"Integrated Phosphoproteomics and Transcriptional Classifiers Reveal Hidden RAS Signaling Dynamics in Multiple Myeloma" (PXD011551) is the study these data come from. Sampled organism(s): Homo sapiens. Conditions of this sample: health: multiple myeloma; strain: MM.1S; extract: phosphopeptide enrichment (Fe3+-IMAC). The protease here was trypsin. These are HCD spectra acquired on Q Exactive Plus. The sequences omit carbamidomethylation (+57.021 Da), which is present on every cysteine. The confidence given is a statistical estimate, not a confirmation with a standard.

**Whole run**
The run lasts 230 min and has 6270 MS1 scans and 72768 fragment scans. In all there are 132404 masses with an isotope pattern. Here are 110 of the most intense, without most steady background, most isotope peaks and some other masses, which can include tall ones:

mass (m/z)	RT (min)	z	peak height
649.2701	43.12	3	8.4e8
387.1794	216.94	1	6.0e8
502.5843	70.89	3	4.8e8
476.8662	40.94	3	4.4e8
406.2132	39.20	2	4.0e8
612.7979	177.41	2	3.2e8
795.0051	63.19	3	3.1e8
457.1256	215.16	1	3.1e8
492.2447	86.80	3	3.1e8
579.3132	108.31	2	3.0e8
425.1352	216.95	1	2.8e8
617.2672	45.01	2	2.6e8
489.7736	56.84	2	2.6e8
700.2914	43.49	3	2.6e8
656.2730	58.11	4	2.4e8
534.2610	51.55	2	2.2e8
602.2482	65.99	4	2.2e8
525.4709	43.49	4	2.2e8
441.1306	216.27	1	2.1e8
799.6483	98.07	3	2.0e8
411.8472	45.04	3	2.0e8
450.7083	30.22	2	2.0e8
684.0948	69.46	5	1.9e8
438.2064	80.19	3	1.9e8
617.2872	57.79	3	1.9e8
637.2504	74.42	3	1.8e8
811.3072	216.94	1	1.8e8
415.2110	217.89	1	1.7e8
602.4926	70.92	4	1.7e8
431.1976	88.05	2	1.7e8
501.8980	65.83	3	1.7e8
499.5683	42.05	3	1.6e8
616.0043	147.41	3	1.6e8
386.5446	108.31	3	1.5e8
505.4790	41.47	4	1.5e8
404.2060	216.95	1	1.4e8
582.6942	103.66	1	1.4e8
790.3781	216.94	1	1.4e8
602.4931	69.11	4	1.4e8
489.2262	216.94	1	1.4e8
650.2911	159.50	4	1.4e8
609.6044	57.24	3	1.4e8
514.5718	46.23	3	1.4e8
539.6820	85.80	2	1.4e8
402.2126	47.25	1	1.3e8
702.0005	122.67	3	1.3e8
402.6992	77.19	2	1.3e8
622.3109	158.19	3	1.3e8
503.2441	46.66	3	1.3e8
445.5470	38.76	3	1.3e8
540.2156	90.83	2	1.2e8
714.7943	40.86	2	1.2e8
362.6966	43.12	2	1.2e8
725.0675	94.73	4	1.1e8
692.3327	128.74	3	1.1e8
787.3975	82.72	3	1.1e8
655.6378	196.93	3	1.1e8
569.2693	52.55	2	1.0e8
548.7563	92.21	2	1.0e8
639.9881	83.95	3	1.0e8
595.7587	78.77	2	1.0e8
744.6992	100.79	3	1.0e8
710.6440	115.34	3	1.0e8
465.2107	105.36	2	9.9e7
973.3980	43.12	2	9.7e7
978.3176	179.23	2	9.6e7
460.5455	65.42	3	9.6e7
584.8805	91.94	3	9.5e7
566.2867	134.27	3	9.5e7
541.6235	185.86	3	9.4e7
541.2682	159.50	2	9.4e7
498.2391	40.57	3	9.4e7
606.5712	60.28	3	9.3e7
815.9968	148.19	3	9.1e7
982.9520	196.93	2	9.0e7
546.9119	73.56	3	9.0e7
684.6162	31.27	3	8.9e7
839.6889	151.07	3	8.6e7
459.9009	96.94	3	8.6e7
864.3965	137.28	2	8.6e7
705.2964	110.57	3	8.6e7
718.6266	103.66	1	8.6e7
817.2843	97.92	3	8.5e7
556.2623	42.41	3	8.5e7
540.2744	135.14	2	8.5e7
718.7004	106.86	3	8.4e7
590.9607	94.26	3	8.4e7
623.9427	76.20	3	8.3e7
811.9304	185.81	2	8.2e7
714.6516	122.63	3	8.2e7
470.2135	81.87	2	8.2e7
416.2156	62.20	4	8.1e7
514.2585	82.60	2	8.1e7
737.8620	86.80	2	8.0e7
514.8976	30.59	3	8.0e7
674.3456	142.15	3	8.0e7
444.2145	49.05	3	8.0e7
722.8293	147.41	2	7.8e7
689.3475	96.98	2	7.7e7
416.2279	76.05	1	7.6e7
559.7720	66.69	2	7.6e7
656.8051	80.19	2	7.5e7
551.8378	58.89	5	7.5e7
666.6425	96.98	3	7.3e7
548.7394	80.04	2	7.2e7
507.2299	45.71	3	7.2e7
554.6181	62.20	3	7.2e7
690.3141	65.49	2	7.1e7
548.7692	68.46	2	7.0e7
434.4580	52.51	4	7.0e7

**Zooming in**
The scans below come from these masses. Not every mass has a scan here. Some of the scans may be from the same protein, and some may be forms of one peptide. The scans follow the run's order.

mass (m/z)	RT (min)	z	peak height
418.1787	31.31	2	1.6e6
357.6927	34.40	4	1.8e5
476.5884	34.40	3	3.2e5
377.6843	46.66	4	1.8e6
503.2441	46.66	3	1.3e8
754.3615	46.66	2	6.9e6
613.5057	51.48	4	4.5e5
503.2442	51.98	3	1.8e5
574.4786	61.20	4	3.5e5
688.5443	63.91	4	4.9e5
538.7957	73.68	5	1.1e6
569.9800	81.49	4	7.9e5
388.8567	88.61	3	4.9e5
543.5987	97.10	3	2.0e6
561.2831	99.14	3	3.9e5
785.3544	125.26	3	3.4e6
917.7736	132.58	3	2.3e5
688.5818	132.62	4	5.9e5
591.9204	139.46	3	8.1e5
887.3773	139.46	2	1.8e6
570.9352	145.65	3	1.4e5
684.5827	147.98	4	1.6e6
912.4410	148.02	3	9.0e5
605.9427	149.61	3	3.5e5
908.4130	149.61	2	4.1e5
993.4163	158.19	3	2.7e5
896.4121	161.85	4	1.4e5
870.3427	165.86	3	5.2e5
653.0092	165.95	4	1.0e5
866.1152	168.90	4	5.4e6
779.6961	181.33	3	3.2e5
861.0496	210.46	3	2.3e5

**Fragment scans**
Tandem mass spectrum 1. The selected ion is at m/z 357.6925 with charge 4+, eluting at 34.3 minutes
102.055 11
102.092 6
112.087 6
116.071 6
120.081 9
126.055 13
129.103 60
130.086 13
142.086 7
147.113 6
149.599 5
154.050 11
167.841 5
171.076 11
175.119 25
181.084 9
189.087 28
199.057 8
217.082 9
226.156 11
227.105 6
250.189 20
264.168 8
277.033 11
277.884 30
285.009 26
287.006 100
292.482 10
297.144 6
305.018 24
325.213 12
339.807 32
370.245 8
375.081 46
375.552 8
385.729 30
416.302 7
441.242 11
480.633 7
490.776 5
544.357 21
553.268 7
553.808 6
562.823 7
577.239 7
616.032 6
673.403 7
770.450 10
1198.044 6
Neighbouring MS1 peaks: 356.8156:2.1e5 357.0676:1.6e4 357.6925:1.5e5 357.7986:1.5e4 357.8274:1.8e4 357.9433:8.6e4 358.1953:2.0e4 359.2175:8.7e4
Matched peaks: 147.113 = y1+ +K, 416.302 = y3+ +LR, 544.357 = y4+ +Q, 673.403 = y5+ +E, 770.450 = y6+ +P, 385.729 = y6++, 562.823 = y9++ +PKE, 375.552 = y9+++, 217.082 = b2+ +SE, 129.103 = y1-H2O+, 130.086 = y1-NH3+, 264.168 = y4-NH3++, 441.242 = y7-H2O++, 189.087 = a2+, 102.055 = immonium E, 112.087 = immonium R-NH3
Putative IDs: {"SESPKEPEQLRK": 0.99}

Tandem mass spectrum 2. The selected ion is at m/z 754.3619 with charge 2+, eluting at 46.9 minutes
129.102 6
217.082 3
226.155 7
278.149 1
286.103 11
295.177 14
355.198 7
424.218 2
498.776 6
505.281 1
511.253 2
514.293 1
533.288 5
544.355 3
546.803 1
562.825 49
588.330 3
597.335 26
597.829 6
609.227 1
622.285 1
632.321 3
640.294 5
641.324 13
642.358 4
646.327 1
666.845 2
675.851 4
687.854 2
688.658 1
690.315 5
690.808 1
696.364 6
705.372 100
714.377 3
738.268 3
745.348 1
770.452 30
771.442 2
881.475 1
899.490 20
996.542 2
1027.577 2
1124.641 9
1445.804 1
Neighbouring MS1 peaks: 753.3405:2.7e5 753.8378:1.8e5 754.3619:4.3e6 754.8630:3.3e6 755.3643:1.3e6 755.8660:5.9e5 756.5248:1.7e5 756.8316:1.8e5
Relative to scan 1, this peptide measures about 79.97 Da heavier. Shared peaks include scan 1's b2+, y4+, y6+ and y9++.
Matched peaks: 544.355 = y4+, 770.452 = y6+ +PE, 899.490 = y7+ +E, 1027.577 = y8+ +K, 514.293 = y8++, 1124.641 = y9+ +P, 562.825 = y9++, 646.327 = y10++ +S(ph), 217.082 = b2+ +SE, 609.227 = b5+ +S(ph)PK, 738.268 = b6+ +E, 129.102 = y1-H2O+, 881.475 = y7-H2O+, 597.335 = y10-H3PO4++, 286.103 = b3-H3PO4+, 511.253 = b5-H3PO4+, 640.294 = b6-H3PO4+, 632.321 = b11-H3PO4++, 705.372 = precursor-H3PO4++, 745.348 = precursor-H2O++, 226.155 = int. PK, 355.198 = int. PKE
Putative IDs: {"SES(ph)PKEPEQLRK": 0.99}

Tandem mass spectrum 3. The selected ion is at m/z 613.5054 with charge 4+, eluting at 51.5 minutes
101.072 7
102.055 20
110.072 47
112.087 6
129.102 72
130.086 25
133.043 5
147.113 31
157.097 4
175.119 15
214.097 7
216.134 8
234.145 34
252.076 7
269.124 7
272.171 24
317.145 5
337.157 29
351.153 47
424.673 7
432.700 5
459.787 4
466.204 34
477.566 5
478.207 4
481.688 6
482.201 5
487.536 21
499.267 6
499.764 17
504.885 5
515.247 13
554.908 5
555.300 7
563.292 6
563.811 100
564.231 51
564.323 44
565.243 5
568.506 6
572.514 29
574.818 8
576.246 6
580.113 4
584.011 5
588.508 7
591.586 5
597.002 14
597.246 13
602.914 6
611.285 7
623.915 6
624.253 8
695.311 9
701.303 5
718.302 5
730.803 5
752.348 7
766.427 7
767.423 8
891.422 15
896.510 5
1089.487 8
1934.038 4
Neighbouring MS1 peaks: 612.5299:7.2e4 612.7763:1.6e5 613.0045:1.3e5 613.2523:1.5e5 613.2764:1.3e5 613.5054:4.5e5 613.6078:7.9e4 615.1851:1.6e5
Matched peaks: 147.113 = y1+ +K, 234.145 = y2+ +S, 695.311 = y6+, 891.422 = y8+ +PV, 564.231 = b4+, 701.303 = b5+ +H, 351.153 = b5++, 424.673 = b6++ +M(ox), 481.688 = b7++ +N, 623.915 = b15+++, 129.102 = y1-H2O+, 130.086 = y1-NH3+, 216.134 = y2-H2O+, 1089.487 = y10-H3PO4+, 752.348 = y14-H3PO4++, 269.124 = b2-NH3+, 730.803 = b12-H3PO4++, 588.508 = precursor-H3PO4++++, 597.002 = precursor-CH4SO++++, 102.055 = immonium E, 110.072 = immonium H, 112.087 = immonium R-NH3, 133.043 = immonium C(cam), 624.253 = b15+++ M+1
Putative IDs: {"REYDHM(ox)NGSRES(ph)PVDCSVSK isolated at M+2": 0.80, "REYDHM(ox)NGS(ph)RESPVDCSVSK isolated at M+2": 0.15}
The doubt is over which residue is modified.

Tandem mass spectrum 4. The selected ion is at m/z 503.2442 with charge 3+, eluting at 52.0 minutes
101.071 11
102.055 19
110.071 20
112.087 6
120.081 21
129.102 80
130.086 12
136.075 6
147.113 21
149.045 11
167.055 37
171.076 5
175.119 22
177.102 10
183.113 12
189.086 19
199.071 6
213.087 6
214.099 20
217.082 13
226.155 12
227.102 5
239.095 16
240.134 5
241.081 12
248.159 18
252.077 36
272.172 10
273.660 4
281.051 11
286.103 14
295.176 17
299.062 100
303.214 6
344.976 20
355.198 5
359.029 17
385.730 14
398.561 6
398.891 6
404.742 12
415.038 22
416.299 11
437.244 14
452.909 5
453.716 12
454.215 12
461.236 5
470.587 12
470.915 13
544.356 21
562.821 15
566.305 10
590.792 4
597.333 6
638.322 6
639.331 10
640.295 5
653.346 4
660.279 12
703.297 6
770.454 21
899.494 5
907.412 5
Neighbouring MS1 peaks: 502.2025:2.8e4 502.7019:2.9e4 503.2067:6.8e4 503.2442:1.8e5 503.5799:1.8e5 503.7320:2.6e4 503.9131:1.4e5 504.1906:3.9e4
The same neutral mass as scan 2, in a different charge state, but 5 min later. The peaks in common include scan 2's b2+, y4+, y6+, y7+ and y9++.
Matched peaks: 147.113 = y1+ +K, 303.214 = y2+ +R, 416.299 = y3+ +L, 544.356 = y4+ +Q, 770.454 = y6+ +PE, 385.730 = y6++, 899.494 = y7+ +E, 562.821 = y9++ +PK, 217.082 = b2+ +SE, 129.102 = y1-H2O+, 130.086 = y1-NH3+, 597.333 = y10-H3PO4++, 199.071 = b2-H2O+, 286.103 = b3-H3PO4+, 640.295 = b6-H3PO4+, 189.086 = a2+, 470.587 = precursor-H3PO4+++, 355.198 = int. PKE, 101.071 = immonium Q, 102.055 = immonium E, 112.087 = immonium R-NH3
Putative IDs: {"SES(ph)PKEPEQLRK": 0.99}

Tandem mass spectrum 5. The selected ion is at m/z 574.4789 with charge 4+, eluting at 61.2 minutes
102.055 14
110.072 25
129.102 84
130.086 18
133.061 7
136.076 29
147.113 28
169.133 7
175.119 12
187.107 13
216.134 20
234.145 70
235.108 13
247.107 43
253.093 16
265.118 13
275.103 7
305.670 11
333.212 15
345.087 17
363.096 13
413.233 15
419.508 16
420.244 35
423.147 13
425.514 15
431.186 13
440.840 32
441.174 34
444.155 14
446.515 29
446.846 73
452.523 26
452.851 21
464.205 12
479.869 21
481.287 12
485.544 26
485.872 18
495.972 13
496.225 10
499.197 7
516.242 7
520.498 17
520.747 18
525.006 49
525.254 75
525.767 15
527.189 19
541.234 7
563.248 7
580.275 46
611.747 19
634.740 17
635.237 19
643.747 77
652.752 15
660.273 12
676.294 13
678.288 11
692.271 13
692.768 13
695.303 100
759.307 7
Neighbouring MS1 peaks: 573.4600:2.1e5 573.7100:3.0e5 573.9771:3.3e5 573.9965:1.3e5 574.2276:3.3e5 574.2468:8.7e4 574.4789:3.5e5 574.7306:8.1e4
Matched peaks: 147.113 = y1+ +K, 234.145 = y2+ +S, 333.212 = y3+ +V, 420.244 = y4+ +S, 580.275 = y5+ +C, 695.303 = y6+ +D, 129.102 = y1-H2O+, 130.086 = y1-NH3+, 216.134 = y2-H2O+, 563.248 = y5-NH3+, 275.103 = b2-H2O+, 527.189 = b4-H2O+, 423.147 = b7-H2O++, 652.752 = b11-H3PO4++, 102.055 = a1+, 265.118 = a2+, 345.087 = int. DCS-H2O, 363.096 = int. DCS, 110.072 = immonium H, 136.076 = immonium Y
Putative IDs: {"EYDHM(ox)NGSRES(ph)PVDCSVSK isolated at M+2": 0.60, "EYDHM(ox)NGS(ph)RESPVDCSVSK isolated at M+2": 0.25}
The doubt is over which residue is modified.

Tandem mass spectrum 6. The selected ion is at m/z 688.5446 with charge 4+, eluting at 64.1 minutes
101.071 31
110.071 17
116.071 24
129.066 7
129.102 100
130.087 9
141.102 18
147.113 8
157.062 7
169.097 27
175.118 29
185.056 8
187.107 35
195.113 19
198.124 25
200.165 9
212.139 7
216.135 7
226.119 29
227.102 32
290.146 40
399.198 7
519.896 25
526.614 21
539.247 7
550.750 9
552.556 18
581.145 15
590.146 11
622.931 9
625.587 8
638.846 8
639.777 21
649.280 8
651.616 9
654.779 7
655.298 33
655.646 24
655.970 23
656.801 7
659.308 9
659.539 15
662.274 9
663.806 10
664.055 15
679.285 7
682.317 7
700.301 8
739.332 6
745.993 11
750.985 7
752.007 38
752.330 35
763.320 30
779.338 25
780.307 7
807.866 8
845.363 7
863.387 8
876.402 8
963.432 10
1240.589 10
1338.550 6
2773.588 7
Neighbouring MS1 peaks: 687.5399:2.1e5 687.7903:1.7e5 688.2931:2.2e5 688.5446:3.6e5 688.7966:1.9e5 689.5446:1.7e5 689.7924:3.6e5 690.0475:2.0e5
Matched peaks: 175.118 = y1+ +R, 290.146 = y2+ +D, 662.274 = y5+ +EQD, 763.320 = y6+ +T, 876.402 = y7+ +L, 963.432 = y8+ +S, 550.750 = y9++ +H, 656.801 = y11++ +PD, 700.301 = y12++ +S, 807.866 = y14++ +SK, 752.007 = y21+++, 625.587 = b18+++, 185.056 = b2-NH3+, 399.198 = b4-H3PO4+, 682.317 = b7-H3PO4+, 739.332 = b8-H3PO4+, 845.363 = b17-H3PO4++, 663.806 = precursor-H3PO4++++, 101.071 = immonium Q, 110.071 = immonium H, 664.055 = precursor-H3PO4++++ M+1
Putative IDs: {"SNS(ph)KPADGPSDSKSPDHSLTEQDDR isolated at M+1": 0.70, "S(ph)NSKPADGPSDSKSPDHSLTEQDDR isolated at M+1": 0.25}
The doubt is over which residue is modified.

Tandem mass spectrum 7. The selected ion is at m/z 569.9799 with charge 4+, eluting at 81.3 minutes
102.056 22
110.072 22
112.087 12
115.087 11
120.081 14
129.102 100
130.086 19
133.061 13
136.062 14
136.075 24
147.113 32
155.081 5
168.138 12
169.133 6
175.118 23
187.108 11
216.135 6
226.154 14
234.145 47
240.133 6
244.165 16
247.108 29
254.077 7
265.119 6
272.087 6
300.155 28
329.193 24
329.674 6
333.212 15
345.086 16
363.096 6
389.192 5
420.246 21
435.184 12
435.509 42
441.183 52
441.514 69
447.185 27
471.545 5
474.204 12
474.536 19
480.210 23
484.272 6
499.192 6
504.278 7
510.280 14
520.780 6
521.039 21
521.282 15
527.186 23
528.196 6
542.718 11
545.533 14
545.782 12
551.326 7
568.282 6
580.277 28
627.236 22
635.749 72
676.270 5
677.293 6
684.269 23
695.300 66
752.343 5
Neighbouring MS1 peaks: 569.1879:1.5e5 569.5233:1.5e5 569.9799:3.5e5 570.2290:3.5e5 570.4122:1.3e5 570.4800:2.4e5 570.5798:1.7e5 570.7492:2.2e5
Matched peaks: 147.113 = y1+ +K, 234.145 = y2+ +S, 333.212 = y3+ +V, 420.246 = y4+ +S, 580.277 = y5+ +C, 695.300 = y6+ +D, 528.196 = b13+++, 129.102 = y1-H2O+, 130.086 = y1-NH3+, 216.135 = y2-H2O+, 677.293 = y6-H2O+, 752.343 = y14-H3PO4++, 527.186 = b4-H2O+, 102.056 = a1+, 265.119 = a2+, 345.086 = int. DCS-H2O, 363.096 = int. DCS, 110.072 = immonium H, 112.087 = immonium R-NH3, 136.075 = immonium Y
Putative IDs: {"EYDHMNGSRES(ph)PVDCSVSK": 0.70, "EYDHMNGS(ph)RESPVDCSVSK": 0.20}
The doubt is over which residue is modified.

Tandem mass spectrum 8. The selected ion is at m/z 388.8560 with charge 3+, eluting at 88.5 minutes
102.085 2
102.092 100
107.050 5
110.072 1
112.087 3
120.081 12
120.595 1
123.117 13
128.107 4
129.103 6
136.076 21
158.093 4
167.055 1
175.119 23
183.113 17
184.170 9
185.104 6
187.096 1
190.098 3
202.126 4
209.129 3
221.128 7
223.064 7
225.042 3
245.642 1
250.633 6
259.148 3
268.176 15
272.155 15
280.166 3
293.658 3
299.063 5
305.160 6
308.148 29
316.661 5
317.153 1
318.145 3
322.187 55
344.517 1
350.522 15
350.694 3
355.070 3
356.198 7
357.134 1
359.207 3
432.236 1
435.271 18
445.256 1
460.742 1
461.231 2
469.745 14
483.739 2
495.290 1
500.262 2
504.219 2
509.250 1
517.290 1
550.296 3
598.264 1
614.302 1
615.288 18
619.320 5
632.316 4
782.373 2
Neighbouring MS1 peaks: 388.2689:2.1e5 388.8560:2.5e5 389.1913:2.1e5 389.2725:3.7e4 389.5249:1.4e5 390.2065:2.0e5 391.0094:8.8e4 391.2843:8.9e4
Matched peaks: 175.119 = y1+ +R, 322.187 = y2+ +F, 435.271 = y3+ +I, 550.296 = y4+ +D, 158.093 = y1-NH3+, 305.160 = y2-NH3+, 619.320 = y5-H3PO4+, 782.373 = y6-H3PO4+, 469.745 = y7-H3PO4++, 268.176 = b2-NH3+, 517.290 = b4-H3PO4+, 259.148 = b4-H3PO4++, 632.316 = b5-H3PO4+, 316.661 = b5-H3PO4++, 357.134 = b5-NH3++, 356.198 = precursor-H3PO4+++, 112.087 = immonium R-NH3, 120.081 = immonium F, 136.076 = immonium Y
Putative IDs: {"KRYS(ph)DIFR": 0.99}

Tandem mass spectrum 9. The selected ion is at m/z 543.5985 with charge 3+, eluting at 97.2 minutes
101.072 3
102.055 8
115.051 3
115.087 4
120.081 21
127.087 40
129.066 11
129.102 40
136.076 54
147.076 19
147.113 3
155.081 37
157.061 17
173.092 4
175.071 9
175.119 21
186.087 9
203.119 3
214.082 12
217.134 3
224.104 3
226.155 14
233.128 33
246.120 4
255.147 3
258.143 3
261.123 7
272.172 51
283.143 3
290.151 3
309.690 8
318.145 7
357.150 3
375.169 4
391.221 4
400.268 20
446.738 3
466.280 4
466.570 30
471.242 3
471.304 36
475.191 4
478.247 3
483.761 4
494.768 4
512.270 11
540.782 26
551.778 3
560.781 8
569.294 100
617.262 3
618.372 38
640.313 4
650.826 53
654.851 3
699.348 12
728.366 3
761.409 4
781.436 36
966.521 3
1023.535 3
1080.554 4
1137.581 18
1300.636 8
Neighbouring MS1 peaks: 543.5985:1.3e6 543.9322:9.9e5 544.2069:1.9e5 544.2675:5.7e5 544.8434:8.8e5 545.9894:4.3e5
Matched peaks: 175.119 = y1+ +R, 272.172 = y2+ +P, 400.268 = y3+ +K, 471.304 = y4+ +A, 618.372 = y5+ +F, 309.690 = y5++, 781.436 = y6+ +Y, 391.221 = y6++, 966.521 = y8+ +GQ, 483.761 = y8++, 1023.535 = y9+ +G, 512.270 = y9++, 1080.554 = y10+ +G, 540.782 = y10++, 1137.581 = y11+ +G, 569.294 = y11++, 1300.636 = y12+ +Y, 650.826 = y12++, 699.348 = y13++ +P, 466.570 = y13+++, 175.071 = b2+ +SS, 255.147 = y2-NH3+, 446.738 = y7-NH3++, 560.781 = y11-NH3++, 157.061 = b2-H2O+, 214.082 = b3-H2O+, 147.076 = a2+, 115.051 = int. GG, 127.087 = int. GP-CO, 155.081 = int. GP, 186.087 = int. GQ, 226.155 = int. KP, 233.128 = int. PY-CO, 261.123 = int. PY, 318.145 = int. GPY, 375.169 = int. GPYG, 101.072 = immonium Q, 120.081 = immonium F, 136.076 = immonium Y
Putative IDs: {"SSGPYGGGGQYFAKPR": 0.99}

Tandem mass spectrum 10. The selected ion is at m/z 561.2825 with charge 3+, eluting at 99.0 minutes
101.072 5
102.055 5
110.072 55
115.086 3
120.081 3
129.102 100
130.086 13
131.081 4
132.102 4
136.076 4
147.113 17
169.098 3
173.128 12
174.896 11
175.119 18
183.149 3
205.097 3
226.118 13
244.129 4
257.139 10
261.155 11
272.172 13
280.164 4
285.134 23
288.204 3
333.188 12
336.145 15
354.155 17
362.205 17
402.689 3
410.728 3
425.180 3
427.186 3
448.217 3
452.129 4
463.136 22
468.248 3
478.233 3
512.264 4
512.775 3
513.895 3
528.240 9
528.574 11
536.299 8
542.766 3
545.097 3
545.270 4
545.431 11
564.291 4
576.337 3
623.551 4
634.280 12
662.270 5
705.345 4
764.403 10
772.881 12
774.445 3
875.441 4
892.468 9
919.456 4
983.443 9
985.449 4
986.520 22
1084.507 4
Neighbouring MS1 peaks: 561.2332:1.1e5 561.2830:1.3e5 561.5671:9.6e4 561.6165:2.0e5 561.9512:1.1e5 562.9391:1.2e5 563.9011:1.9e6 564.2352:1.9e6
Matched peaks: 147.113 = y1+ +K, 261.155 = y2+ +N, 131.081 = y2++, 362.205 = y3+ +T, 576.337 = y5+ +TL, 764.403 = y7+ +ST, 892.468 = y8+ +Q, 772.881 = y13++, 285.134 = b2+ +HF, 452.129 = b3+ +S(ph), 662.270 = b5+ +PI, 129.102 = y1-H2O+, 130.086 = y1-NH3+, 244.129 = y2-NH3+, 875.441 = y8-NH3+, 354.155 = b3-H3PO4+, 564.291 = b5-H3PO4+, 410.728 = b7-H3PO4++, 257.139 = a2+, 101.072 = immonium Q, 110.072 = immonium H, 120.081 = immonium F
Putative IDs: {"HFS(ph)PIKQSTTLTNK": 0.99}

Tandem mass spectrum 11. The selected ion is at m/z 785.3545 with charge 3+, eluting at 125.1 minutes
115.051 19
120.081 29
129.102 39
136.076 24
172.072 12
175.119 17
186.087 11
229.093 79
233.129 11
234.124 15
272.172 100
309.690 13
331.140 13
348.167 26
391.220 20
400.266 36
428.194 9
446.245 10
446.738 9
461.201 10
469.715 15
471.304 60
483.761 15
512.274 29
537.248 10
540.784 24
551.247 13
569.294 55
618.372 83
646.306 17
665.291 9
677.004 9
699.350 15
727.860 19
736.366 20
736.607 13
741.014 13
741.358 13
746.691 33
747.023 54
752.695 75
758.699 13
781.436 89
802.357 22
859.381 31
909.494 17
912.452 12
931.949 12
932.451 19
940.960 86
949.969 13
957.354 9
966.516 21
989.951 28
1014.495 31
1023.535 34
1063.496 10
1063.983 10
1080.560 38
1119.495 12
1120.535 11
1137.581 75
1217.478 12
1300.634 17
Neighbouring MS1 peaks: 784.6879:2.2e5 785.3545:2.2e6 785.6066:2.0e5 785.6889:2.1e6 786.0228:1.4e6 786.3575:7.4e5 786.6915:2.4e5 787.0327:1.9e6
Relative to scan 9, this peptide measures about 725.27 Da heavier. Shared peaks include scan 9's y9+, y9++, y10+, y10++, y11+, y11++, y12+ and y13++.
Matched peaks: 175.119 = y1+ +R, 272.172 = y2+ +P, 400.266 = y3+ +K, 471.304 = y4+ +A, 618.372 = y5+ +F, 309.690 = y5++, 781.436 = y6+ +Y, 391.220 = y6++, 909.494 = y7+ +Q, 966.516 = y8+ +G, 483.761 = y8++, 1023.535 = y9+ +G, 512.274 = y9++, 1080.560 = y10+ +G, 540.784 = y10++, 1137.581 = y11+ +G, 569.294 = y11++, 1300.634 = y12+ +Y, 699.350 = y13++ +P, 727.860 = y14++ +G, 989.951 = y19++, 115.051 = b2+ +GG, 229.093 = b3+ +N, 646.306 = b7+, 957.354 = b10+ +S(ph)SG, 1217.478 = b12+ +PY, 446.738 = y7-NH3++, 912.452 = y18-H3PO4++, 940.960 = y19-H3PO4++, 1014.495 = y20-H3PO4++, 802.357 = b9-H3PO4+, 859.381 = b10-H3PO4+, 1119.495 = b12-H3PO4+, 752.695 = precursor-H3PO4+++, 172.072 = int. GN, 186.087 = int. GQ, 120.081 = immonium F, 136.076 = immonium Y
Putative IDs: {"GGNFGGRS(ph)SGPYGGGGQYFAKPR": 0.60, "GGNFGGRSS(ph)GPYGGGGQYFAKPR": 0.40}
The doubt is over which residue is modified.

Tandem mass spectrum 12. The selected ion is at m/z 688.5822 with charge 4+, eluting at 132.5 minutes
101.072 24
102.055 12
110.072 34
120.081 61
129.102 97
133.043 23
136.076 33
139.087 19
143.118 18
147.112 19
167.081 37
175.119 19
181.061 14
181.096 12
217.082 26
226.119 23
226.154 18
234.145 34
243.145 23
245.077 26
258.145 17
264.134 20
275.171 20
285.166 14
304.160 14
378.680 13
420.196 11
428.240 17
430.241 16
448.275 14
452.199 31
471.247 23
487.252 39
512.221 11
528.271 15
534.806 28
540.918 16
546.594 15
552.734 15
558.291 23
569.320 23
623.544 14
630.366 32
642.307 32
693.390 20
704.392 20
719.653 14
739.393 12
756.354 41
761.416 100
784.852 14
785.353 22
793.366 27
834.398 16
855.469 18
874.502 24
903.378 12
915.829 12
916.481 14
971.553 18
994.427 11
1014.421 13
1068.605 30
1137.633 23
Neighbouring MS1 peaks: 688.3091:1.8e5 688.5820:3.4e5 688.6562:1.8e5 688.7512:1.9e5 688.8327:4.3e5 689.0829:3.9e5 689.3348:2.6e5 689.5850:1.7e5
Matched peaks: 147.112 = y1+ +K, 234.145 = y2+ +S, 448.275 = y4+ +TI, 704.392 = y7+ +GAQ, 761.416 = y8+ +G, 874.502 = y9+ +L, 971.553 = y10+ +P, 1068.605 = y11+ +P, 534.806 = y11++, 285.166 = b3+ +RGA, 471.247 = b4+ +W, 528.271 = b5+ +G, 642.307 = b6+ +N, 756.354 = b7+ +N, 378.680 = b7++, 903.378 = b8+ +M(ox), 452.199 = b8++, 552.734 = b10++ +NS, 129.102 = y1-H2O+, 1137.633 = y12-H3PO4+, 569.320 = y12-H3PO4++, 793.366 = b15-H3PO4++, 258.145 = int. SGL, 101.072 = immonium Q
Putative IDs: {"RGAWGNNM(ox)NSGLNKS(ph)PPLGGAQTISK": 0.90, "RGAWGNNM(ox)NS(ph)GLNKSPPLGGAQTISK": 0.05}
The doubt is over which residue is modified.

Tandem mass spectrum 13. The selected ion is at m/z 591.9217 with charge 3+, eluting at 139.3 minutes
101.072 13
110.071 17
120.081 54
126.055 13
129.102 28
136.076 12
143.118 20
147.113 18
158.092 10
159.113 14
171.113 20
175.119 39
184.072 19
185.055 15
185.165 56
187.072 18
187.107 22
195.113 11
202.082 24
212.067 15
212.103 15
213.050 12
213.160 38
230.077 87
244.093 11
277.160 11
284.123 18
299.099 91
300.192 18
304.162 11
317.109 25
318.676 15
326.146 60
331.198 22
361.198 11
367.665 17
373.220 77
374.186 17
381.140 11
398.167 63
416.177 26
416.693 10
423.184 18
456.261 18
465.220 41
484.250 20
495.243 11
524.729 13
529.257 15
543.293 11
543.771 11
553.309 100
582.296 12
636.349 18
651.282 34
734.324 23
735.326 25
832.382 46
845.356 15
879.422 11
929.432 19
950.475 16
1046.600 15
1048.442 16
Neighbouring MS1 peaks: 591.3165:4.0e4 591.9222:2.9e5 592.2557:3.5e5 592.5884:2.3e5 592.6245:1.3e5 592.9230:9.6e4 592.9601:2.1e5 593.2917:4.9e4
Matched peaks: 175.119 = y1+ +R, 373.220 = y3+ +PT, 651.282 = y5+ +PT(ph), 326.146 = y5++, 230.077 = b2+ +ND, 317.109 = b3+ +S, 416.177 = b4+ +V, 529.257 = b5+ +I, 158.092 = y1-NH3+, 553.309 = y5-H3PO4+, 277.160 = y5-H3PO4++, 734.324 = y6-H3PO4+, 367.665 = y6-H3PO4++, 1048.442 = y9-H3PO4+, 524.729 = y9-H3PO4++, 212.067 = b2-H2O+, 213.050 = b2-NH3+, 299.099 = b3-H2O+, 398.167 = b4-H2O+, 202.082 = a2+, 143.118 = int. VA-CO, 159.113 = int. SV-CO, 171.113 = int. VA, 185.165 = int. VI-CO, 187.072 = int. AD, 187.107 = int. SV, 213.160 = int. VI, 244.093 = int. DQ, 300.192 = int. SVI, 101.072 = immonium Q
Putative IDs: {"NDSVIVADQT(ph)PT(ph)PTR": 0.99}

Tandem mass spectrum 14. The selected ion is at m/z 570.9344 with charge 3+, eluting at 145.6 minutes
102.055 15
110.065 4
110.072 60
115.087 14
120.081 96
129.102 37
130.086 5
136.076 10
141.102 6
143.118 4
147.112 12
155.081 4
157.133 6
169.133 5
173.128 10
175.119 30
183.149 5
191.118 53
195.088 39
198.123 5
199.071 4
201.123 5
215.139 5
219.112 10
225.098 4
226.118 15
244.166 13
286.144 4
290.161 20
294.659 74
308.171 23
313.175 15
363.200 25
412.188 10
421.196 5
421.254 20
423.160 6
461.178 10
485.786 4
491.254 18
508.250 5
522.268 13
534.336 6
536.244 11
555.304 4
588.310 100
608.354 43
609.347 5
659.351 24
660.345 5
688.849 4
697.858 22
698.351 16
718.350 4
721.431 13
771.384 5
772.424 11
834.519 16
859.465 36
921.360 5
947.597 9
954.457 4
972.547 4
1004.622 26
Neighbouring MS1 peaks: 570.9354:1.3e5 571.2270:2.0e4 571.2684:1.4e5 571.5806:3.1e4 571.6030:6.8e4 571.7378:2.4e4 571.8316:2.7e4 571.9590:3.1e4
Matched peaks: 175.119 = y1+ +R, 363.200 = y3+ +ST, 491.254 = y4+ +Q, 588.310 = y5+ +P, 294.659 = y5++, 659.351 = y6+ +A, 772.424 = y7+ +L, 859.465 = y8+ +S, 972.547 = y9+ +I, 555.304 = y10++ +H, 219.112 = b2+ +AF, 286.144 = y5-NH3++, 697.858 = y13-H3PO4++, 771.384 = y14-H3PO4++, 921.360 = b8-H2O+, 421.196 = b8-H3PO4++, 461.178 = b8-H2O++, 954.457 = b9-H3PO4+, 191.118 = a2+, 173.128 = int. IS-CO, 198.123 = int. PQ-CO, 201.123 = int. IS, 225.098 = int. SH, 226.118 = int. PQ, 102.055 = immonium E, 110.072 = immonium H, 120.081 = immonium F
Putative IDs: {"AFS(ph)ESHISLAPQSTR": 0.65, "AFSES(ph)HISLAPQSTR": 0.35}
The doubt is over which residue is modified.

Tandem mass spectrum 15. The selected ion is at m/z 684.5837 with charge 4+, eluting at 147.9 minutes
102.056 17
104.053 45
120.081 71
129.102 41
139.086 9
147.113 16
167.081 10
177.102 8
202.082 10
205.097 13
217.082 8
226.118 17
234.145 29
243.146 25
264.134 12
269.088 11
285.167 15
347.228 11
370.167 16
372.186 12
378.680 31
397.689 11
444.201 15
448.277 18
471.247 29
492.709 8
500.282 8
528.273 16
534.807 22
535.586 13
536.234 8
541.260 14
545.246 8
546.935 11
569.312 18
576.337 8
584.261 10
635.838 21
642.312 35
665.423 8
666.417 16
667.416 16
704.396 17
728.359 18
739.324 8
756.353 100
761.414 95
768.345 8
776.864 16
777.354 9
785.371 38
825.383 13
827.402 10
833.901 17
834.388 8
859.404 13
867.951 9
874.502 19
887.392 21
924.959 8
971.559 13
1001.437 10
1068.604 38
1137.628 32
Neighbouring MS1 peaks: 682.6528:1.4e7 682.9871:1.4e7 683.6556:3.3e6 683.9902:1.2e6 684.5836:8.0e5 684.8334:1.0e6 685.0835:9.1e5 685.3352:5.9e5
Against scan 12, this peptide measures about 15.99 Da lighter. Recurring here: that scan's y2+, y4+, y7+, y8+, y9+, y10+, y11+ and y11++. Shifted by that mass, divided by the ion's charge: that scan's b8+ to 887.392, b8++ to 444.201.
Matched peaks: 147.113 = y1+ +K, 234.145 = y2+ +S, 347.228 = y3+ +I, 448.277 = y4+ +T, 576.337 = y5+ +Q, 704.396 = y7+ +GA, 761.414 = y8+ +G, 874.502 = y9+ +L, 971.559 = y10+ +P, 1068.604 = y11+ +P, 534.807 = y11++, 867.951 = y17++, 924.959 = y18++ +N, 285.167 = b3+ +RGA, 471.247 = b4+ +W, 528.273 = b5+ +G, 642.312 = b6+ +N, 756.353 = b7+ +N, 378.680 = b7++, 887.392 = b8+ +M, 444.201 = b8++, 1001.437 = b9+ +N, 129.102 = y1-H2O+, 1137.628 = y12-H3PO4+, 569.312 = y12-H3PO4++, 739.324 = b7-NH3+, 370.167 = b7-NH3++, 492.709 = b9-NH3++, 785.371 = b15-H3PO4++, 833.901 = b16-H3PO4++, 728.359 = a7+, 859.404 = a8+, 202.082 = int. NS, 243.146 = int. NK, 372.186 = int. NSGL, 104.053 = immonium M
Putative IDs: {"RGAWGNNMNSGLNKS(ph)PPLGGAQTISK": 0.85, "RGAWGNNMNS(ph)GLNKSPPLGGAQTISK": 0.15}
The doubt is over which residue is modified.

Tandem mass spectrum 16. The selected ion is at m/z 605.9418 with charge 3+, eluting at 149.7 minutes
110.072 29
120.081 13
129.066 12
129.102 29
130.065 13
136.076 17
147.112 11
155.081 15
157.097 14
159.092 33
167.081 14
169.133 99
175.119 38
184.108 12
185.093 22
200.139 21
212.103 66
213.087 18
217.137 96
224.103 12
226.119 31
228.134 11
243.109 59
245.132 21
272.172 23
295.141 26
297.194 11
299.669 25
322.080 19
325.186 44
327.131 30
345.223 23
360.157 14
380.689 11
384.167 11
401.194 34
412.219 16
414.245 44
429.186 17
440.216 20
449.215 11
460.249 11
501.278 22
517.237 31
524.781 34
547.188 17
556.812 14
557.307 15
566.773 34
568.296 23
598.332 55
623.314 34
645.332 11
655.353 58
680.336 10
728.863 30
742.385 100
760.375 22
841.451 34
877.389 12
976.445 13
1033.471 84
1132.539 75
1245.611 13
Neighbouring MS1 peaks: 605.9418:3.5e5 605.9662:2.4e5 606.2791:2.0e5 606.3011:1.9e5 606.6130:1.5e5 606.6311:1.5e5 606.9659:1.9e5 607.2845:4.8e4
Matched peaks: 175.119 = y1+ +R, 414.245 = y4+ +PAA, 501.278 = y5+ +S, 598.332 = y6+ +P, 299.669 = y6++, 655.353 = y7+ +G, 742.385 = y8+ +S, 841.451 = y9+ +V, 129.066 = b2+ +AG, 243.109 = b3+ +N, 429.186 = b4+ +W, 524.781 = y11-H2O++, 568.296 = y12-H3PO4++, 645.332 = y14-H3PO4++, 877.389 = b9-H3PO4+, 401.194 = a4+, 322.080 = int. PGS(ph), 325.186 = int. PQV, 412.219 = int. PQVS, 547.188 = int. PGS(ph)PQ, 159.092 = immonium W
Putative IDs: {"AGNWPGS(ph)PQVSGPSPAAR": 0.90}
Another precursor seems to contribute: IMDPNIVGSEHYDVAR [z=3] - 245.132 = b2+, 345.223 = y3+, 360.157 = b3+, 460.249 = y4+, 623.314 = y5+, 760.375 = y6+, 976.445 = y8+, 1033.471 = y9+, 1132.539 = y10+

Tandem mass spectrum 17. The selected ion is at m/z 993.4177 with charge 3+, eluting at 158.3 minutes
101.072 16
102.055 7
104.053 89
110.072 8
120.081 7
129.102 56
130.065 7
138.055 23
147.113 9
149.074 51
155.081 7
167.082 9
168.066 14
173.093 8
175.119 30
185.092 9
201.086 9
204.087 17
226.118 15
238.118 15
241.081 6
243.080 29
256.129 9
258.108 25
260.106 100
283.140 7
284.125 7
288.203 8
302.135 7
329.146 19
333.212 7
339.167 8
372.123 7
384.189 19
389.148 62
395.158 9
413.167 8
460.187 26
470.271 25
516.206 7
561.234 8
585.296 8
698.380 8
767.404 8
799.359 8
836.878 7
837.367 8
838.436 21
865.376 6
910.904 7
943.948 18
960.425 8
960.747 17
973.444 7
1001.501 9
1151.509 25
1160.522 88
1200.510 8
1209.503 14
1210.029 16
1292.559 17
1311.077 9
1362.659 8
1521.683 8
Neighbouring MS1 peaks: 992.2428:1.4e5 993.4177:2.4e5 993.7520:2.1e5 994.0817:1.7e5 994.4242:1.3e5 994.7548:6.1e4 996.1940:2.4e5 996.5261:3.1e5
Matched peaks: 147.113 = y1+ +K, 333.212 = y3+ +SV, 470.271 = y4+ +H, 585.296 = y5+ +D, 698.380 = y6+ +L, 865.376 = y7+ +S(ph), 1209.503 = y21++, 260.106 = b2+ +MQ, 389.148 = b3+ +E, 460.187 = b4+ +A, 561.234 = b5+ +T, 129.102 = y1-H2O+, 767.404 = y7-H3PO4+, 838.436 = y8-H3PO4+, 1001.501 = y9-H3PO4+, 1292.559 = y11-H3PO4+, 1521.683 = y13-H3PO4+, 1160.522 = y21-H3PO4++, 1200.510 = y21-H2O++, 1311.077 = y24-H3PO4++, 243.080 = b2-NH3+, 372.123 = b3-NH3+, 960.747 = precursor-H3PO4+++, 155.081 = int. AT-H2O, 167.082 = int. PS-H2O, 173.093 = int. AT, 185.092 = int. PS, 201.086 = int. EA, 238.118 = int. PSA-H2O, 256.129 = int. PSA, 258.108 = int. QE, 284.125 = int. EAT-H2O, 302.135 = int. EAT, 329.146 = int. QEA, 384.189 = int. PSAQ, 101.072 = immonium Q, 102.055 = immonium E, 104.053 = immonium M, 110.072 = immonium H
Putative IDs: {"MQEATPSAQATNETQMCYAS(ph)LDHSVK": 0.99}

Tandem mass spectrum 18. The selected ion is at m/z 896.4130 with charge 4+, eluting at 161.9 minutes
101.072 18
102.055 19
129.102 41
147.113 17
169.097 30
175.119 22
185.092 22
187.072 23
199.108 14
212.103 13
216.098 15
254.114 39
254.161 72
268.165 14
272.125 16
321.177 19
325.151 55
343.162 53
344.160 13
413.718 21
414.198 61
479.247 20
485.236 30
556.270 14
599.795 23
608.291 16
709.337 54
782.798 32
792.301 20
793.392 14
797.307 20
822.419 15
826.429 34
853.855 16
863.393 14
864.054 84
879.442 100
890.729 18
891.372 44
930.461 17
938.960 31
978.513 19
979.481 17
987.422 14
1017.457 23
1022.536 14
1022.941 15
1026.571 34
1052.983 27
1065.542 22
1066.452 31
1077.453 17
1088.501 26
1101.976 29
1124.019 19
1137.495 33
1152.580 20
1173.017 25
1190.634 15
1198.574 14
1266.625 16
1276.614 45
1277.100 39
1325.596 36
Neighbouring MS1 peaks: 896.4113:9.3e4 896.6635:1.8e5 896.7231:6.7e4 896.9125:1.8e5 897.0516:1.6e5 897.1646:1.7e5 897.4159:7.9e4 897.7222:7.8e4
Matched peaks: 147.113 = y1+ +K, 321.177 = y3+ +SS, 479.247 = y5+ +SA, 608.291 = y6+ +E, 709.337 = y7+ +T, 822.419 = y8+ +I, 879.442 = y9+ +G, 978.513 = y10+ +V, 1065.542 = y11+ +S, 1152.580 = y12+ +S, 1266.625 = y13+ +N, 938.960 = y19++, 254.161 = b2+ +RP, 792.301 = b6+, 891.372 = b7+ +V, 797.307 = b14++, 853.855 = b15++ +L, 987.422 = b18++ +PAV, 129.102 = y1-H2O+, 930.461 = y19-NH3++, 793.392 = b7-H3PO4+, 268.165 = int. PAV, 343.162 = int. DQV, 414.198 = int. QVGE, 101.072 = immonium Q, 102.055 = immonium E
Putative IDs: {"RPS(ph)QDQVGEEGSQDLPAVTNQNSSVGITESASSK": 0.99}

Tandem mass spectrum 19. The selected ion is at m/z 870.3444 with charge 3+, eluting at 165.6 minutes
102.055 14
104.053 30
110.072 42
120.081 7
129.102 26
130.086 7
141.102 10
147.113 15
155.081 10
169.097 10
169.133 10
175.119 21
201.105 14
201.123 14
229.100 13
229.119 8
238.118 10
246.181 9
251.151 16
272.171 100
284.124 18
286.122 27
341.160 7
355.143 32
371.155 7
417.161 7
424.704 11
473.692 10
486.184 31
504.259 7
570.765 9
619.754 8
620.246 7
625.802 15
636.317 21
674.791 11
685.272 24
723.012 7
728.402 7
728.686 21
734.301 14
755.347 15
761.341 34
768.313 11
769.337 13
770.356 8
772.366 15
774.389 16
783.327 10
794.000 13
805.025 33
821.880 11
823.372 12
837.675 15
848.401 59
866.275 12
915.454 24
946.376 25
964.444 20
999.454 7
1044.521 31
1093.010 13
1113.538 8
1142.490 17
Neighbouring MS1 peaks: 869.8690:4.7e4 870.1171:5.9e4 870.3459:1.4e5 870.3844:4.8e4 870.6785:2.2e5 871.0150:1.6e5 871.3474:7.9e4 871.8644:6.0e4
Matched peaks: 175.119 = y1+ +R, 272.171 = y2+ +P, 734.301 = y6+, 946.376 = y8+ +PD, 473.692 = y8++, 1142.490 = y10+ +PV, 229.100 = b2+ +MP, 286.122 = b3+ +G, 417.161 = b4+ +M, 636.317 = y6-H3PO4+, 848.401 = y8-H3PO4+, 424.704 = y8-H3PO4++, 1044.521 = y10-H3PO4+, 674.791 = y12-H3PO4++, 823.372 = y15-H3PO4++, 964.444 = y18-H3PO4++, 486.184 = b5-H3PO4+, 768.313 = b8-H3PO4+, 685.272 = b13-H3PO4++, 783.327 = b15-H3PO4++, 201.105 = a2+, 837.675 = precursor-H3PO4+++, 141.102 = int. PA-CO, 155.081 = int. PG, 169.097 = int. PA, 201.123 = int. SL, 251.151 = int. LH, 284.124 = int. PDA, 371.155 = int. PDAS, 104.053 = immonium M, 110.072 = immonium H
Putative IDs: {"MPGMS(ph)PANPSLHS(ph)PVPDASHS(ph)PR": 0.90, "MPGMS(ph)PANPSLHS(ph)PVPDAS(ph)HSPR": 0.10}
The doubt is over which residue is modified.

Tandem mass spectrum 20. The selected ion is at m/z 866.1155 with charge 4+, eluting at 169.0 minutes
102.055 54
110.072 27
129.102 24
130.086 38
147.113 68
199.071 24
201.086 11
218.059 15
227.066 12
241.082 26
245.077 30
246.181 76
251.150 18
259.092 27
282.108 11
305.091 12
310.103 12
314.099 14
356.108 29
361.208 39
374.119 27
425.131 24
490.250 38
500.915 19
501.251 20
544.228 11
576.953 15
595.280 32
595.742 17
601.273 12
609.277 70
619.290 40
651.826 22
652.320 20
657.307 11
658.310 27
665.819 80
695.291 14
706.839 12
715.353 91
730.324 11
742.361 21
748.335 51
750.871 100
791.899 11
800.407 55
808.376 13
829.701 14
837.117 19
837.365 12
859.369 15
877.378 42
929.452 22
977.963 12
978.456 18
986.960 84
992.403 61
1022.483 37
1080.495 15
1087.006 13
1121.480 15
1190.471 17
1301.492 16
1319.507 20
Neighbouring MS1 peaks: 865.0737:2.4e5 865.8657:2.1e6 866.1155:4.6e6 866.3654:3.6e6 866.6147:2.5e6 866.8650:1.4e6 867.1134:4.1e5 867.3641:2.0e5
Matched peaks: no assignments
Putative IDs: unidentified

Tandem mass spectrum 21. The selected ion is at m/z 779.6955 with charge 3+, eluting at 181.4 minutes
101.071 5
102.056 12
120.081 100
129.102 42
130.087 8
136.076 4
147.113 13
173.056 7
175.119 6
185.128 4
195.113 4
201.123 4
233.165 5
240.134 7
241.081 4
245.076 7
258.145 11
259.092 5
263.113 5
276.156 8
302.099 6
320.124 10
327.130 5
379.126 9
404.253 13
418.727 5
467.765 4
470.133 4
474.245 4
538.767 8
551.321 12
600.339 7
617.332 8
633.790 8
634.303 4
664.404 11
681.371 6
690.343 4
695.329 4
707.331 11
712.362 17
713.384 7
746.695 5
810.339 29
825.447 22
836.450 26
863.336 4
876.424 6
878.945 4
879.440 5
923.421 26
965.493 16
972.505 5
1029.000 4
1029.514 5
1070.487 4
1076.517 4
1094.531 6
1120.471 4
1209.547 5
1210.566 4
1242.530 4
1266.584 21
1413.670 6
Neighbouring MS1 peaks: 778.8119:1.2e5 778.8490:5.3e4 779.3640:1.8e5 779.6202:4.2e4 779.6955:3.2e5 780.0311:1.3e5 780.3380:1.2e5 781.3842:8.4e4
Matched peaks: 147.113 = y1+ +K, 276.156 = y2+ +E, 404.253 = y3+ +K, 551.321 = y4+ +F, 664.404 = y5+ +L, 836.450 = y7+ +GD, 418.727 = y7++, 965.493 = y8+ +E, 1094.531 = y9+ +E, 1209.547 = y10+ +D, 1266.584 = y11+ +G, 633.790 = y11++, 1413.670 = y12+ +F, 707.331 = y12++, 810.339 = b7+, 923.421 = b8+ +I, 1070.487 = b9+ +F, 1242.530 = b11+ +GD, 129.102 = y1-H2O+, 130.087 = y1-NH3+, 258.145 = y2-H2O+, 474.245 = y8-H2O++, 1076.517 = y9-H2O+, 538.767 = y9-H2O++, 712.362 = b7-H3PO4+, 825.447 = b8-H3PO4+, 972.505 = b9-H3PO4+, 746.695 = precursor-H3PO4+++, 173.056 = int. GD, 241.081 = int. EE-H2O, 245.076 = int. DE, 259.092 = int. EE, 302.099 = int. GDE, 320.124 = int. FGD, 101.071 = immonium Q, 102.056 = immonium E, 120.081 = immonium F
Putative IDs: {"KVQS(ph)TADIFGDEEGDLFKEK isolated at M+1": 0.90}

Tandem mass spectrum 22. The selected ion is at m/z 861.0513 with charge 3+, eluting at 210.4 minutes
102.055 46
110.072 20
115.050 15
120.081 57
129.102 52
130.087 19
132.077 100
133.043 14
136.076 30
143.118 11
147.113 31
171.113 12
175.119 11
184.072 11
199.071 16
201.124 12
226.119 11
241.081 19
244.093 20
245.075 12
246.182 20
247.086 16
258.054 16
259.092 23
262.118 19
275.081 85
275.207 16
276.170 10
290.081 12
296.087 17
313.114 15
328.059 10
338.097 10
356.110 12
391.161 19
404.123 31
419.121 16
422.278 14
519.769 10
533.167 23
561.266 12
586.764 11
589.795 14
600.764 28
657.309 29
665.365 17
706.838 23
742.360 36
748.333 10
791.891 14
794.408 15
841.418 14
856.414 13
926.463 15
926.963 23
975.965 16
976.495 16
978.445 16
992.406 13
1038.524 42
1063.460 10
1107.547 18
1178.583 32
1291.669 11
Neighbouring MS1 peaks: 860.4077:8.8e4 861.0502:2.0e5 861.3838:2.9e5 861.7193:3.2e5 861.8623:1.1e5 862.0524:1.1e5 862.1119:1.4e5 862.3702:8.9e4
Matched peaks: 147.113 = y1+ +K, 275.207 = y2+ +K, 422.278 = y3+ +F, 665.365 = y5+ +NE, 794.408 = y6+ +E, 1038.524 = y8+ +PF, 519.769 = y8++, 275.081 = b2+ +NC, 404.123 = b3+ +E, 533.167 = b4+ +E, 1063.460 = b9+, 129.102 = y1-H2O+, 130.087 = y1-NH3+, 1107.547 = y9-H3PO4+, 1178.583 = y10-H3PO4+, 589.795 = y10-H3PO4++, 1291.669 = y11-H3PO4+, 841.418 = y14-H3PO4++, 926.463 = y16-H3PO4++, 258.054 = b2-NH3+, 247.086 = a2+, 391.161 = int. FNE, 419.121 = int. CEE, 102.055 = immonium E, 120.081 = immonium F, 133.043 = immonium C(cam), 926.963 = y16-H3PO4++ M+1
Putative IDs: {"NCEEVGLFNELAS(ph)PFENEFKK": 0.99}

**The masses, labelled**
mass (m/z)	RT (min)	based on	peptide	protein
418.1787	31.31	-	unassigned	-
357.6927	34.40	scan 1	SESPKEPEQLRK	HNRNPA1 (or a close relative)
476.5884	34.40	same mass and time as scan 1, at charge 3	SESPKEPEQLRK	HNRNPA1 (or a close relative)
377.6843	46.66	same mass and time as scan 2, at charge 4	SES(ph)PKEPEQLRK	HNRNPA1 (or a close relative)
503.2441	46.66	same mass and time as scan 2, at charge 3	SES(ph)PKEPEQLRK	HNRNPA1 (or a close relative)
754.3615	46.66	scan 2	SES(ph)PKEPEQLRK	HNRNPA1 (or a close relative)
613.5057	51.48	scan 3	REYDHM(ox)NGSRES(ph)PVDCSVSK isolated at M+2 (site uncertain)	FLI1
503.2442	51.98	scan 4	SES(ph)PKEPEQLRK	HNRNPA1 (or a close relative)
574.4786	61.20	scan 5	EYDHM(ox)NGSRES(ph)PVDCSVSK isolated at M+2 (site uncertain)	FLI1
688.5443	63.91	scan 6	SNS(ph)KPADGPSDSKSPDHSLTEQDDR isolated at M+1 (site uncertain)	FMN1
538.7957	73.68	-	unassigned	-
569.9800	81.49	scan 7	EYDHMNGSRES(ph)PVDCSVSK (site uncertain)	FLI1
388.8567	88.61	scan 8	KRYS(ph)DIFR	GMIP
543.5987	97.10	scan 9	SSGPYGGGGQYFAKPR	HNRNPA1
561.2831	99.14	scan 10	HFS(ph)PIKQSTTLTNK	ANKRA2
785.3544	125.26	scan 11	GGNFGGRS(ph)SGPYGGGGQYFAKPR (site uncertain)	HNRNPA1
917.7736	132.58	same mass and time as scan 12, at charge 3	RGAWGNNM(ox)NSGLNKS(ph)PPLGGAQTISK (site uncertain)	FLI1
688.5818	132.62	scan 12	RGAWGNNM(ox)NSGLNKS(ph)PPLGGAQTISK (site uncertain)	FLI1
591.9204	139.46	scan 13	NDSVIVADQT(ph)PT(ph)PTR	ATF2
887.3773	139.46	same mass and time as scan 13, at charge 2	NDSVIVADQT(ph)PT(ph)PTR	ATF2
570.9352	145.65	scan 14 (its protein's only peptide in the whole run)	AFS(ph)ESHISLAPQSTR (site uncertain)	SHROOM4 (rests on one peptide)
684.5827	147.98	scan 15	RGAWGNNMNSGLNKS(ph)PPLGGAQTISK (site uncertain)	FLI1
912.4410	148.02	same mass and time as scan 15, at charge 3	RGAWGNNMNSGLNKS(ph)PPLGGAQTISK (site uncertain)	FLI1
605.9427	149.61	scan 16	AGNWPGS(ph)PQVSGPSPAAR	MED14
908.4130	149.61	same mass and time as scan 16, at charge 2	AGNWPGS(ph)PQVSGPSPAAR	MED14
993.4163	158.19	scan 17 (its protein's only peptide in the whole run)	MQEATPSAQATNETQMCYAS(ph)LDHSVK	TRAT1 (rests on one peptide)
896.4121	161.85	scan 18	RPS(ph)QDQVGEEGSQDLPAVTNQNSSVGITESASSK	FMN1
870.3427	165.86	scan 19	MPGMS(ph)PANPSLHS(ph)PVPDASHS(ph)PR (site uncertain)	MED14
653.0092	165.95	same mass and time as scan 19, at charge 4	MPGMS(ph)PANPSLHS(ph)PVPDASHS(ph)PR (site uncertain)	MED14
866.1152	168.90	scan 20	unassigned	-
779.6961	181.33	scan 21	KVQS(ph)TADIFGDEEGDLFKEK isolated at M+1	-
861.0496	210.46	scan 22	NCEEVGLFNELAS(ph)PFENEFKK	ATF2

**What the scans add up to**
- Scans 1, 2, 4, 9 and 11: 3 peptides of Heterogeneous nuclear ribonucleoprotein A1 (HNRNPA1, P09651). These scans cover residues 4-15 and 330-352 of its 372 residues. 1 of the peptides could also come from a close relative.
- Scans 3, 5, 7, 12 and 15: 3 peptides of Friend leukemia integration 1 transcription factor (FLI1, Q01543). These scans cover residues 68-87 and 227-252 of its 452 residues.
- Scans 6 and 18: 2 peptides of Isoform 3 of Formin-1 (FMN1, Q68DA7-3). These scans cover residues 229-262 and 445-469 of its 503 residues.
- Scans 13 and 22: 2 peptides of Cyclic AMP-dependent transcription factor ATF-2 (ATF2, P15336). These scans cover residues 60-74 and 78-98 of its 505 residues.
- Scans 16 and 19: 2 peptides of Mediator of RNA polymerase II transcription subunit 14 (MED14, O60244). These scans cover residues 1106-1146 of its 1454 residues.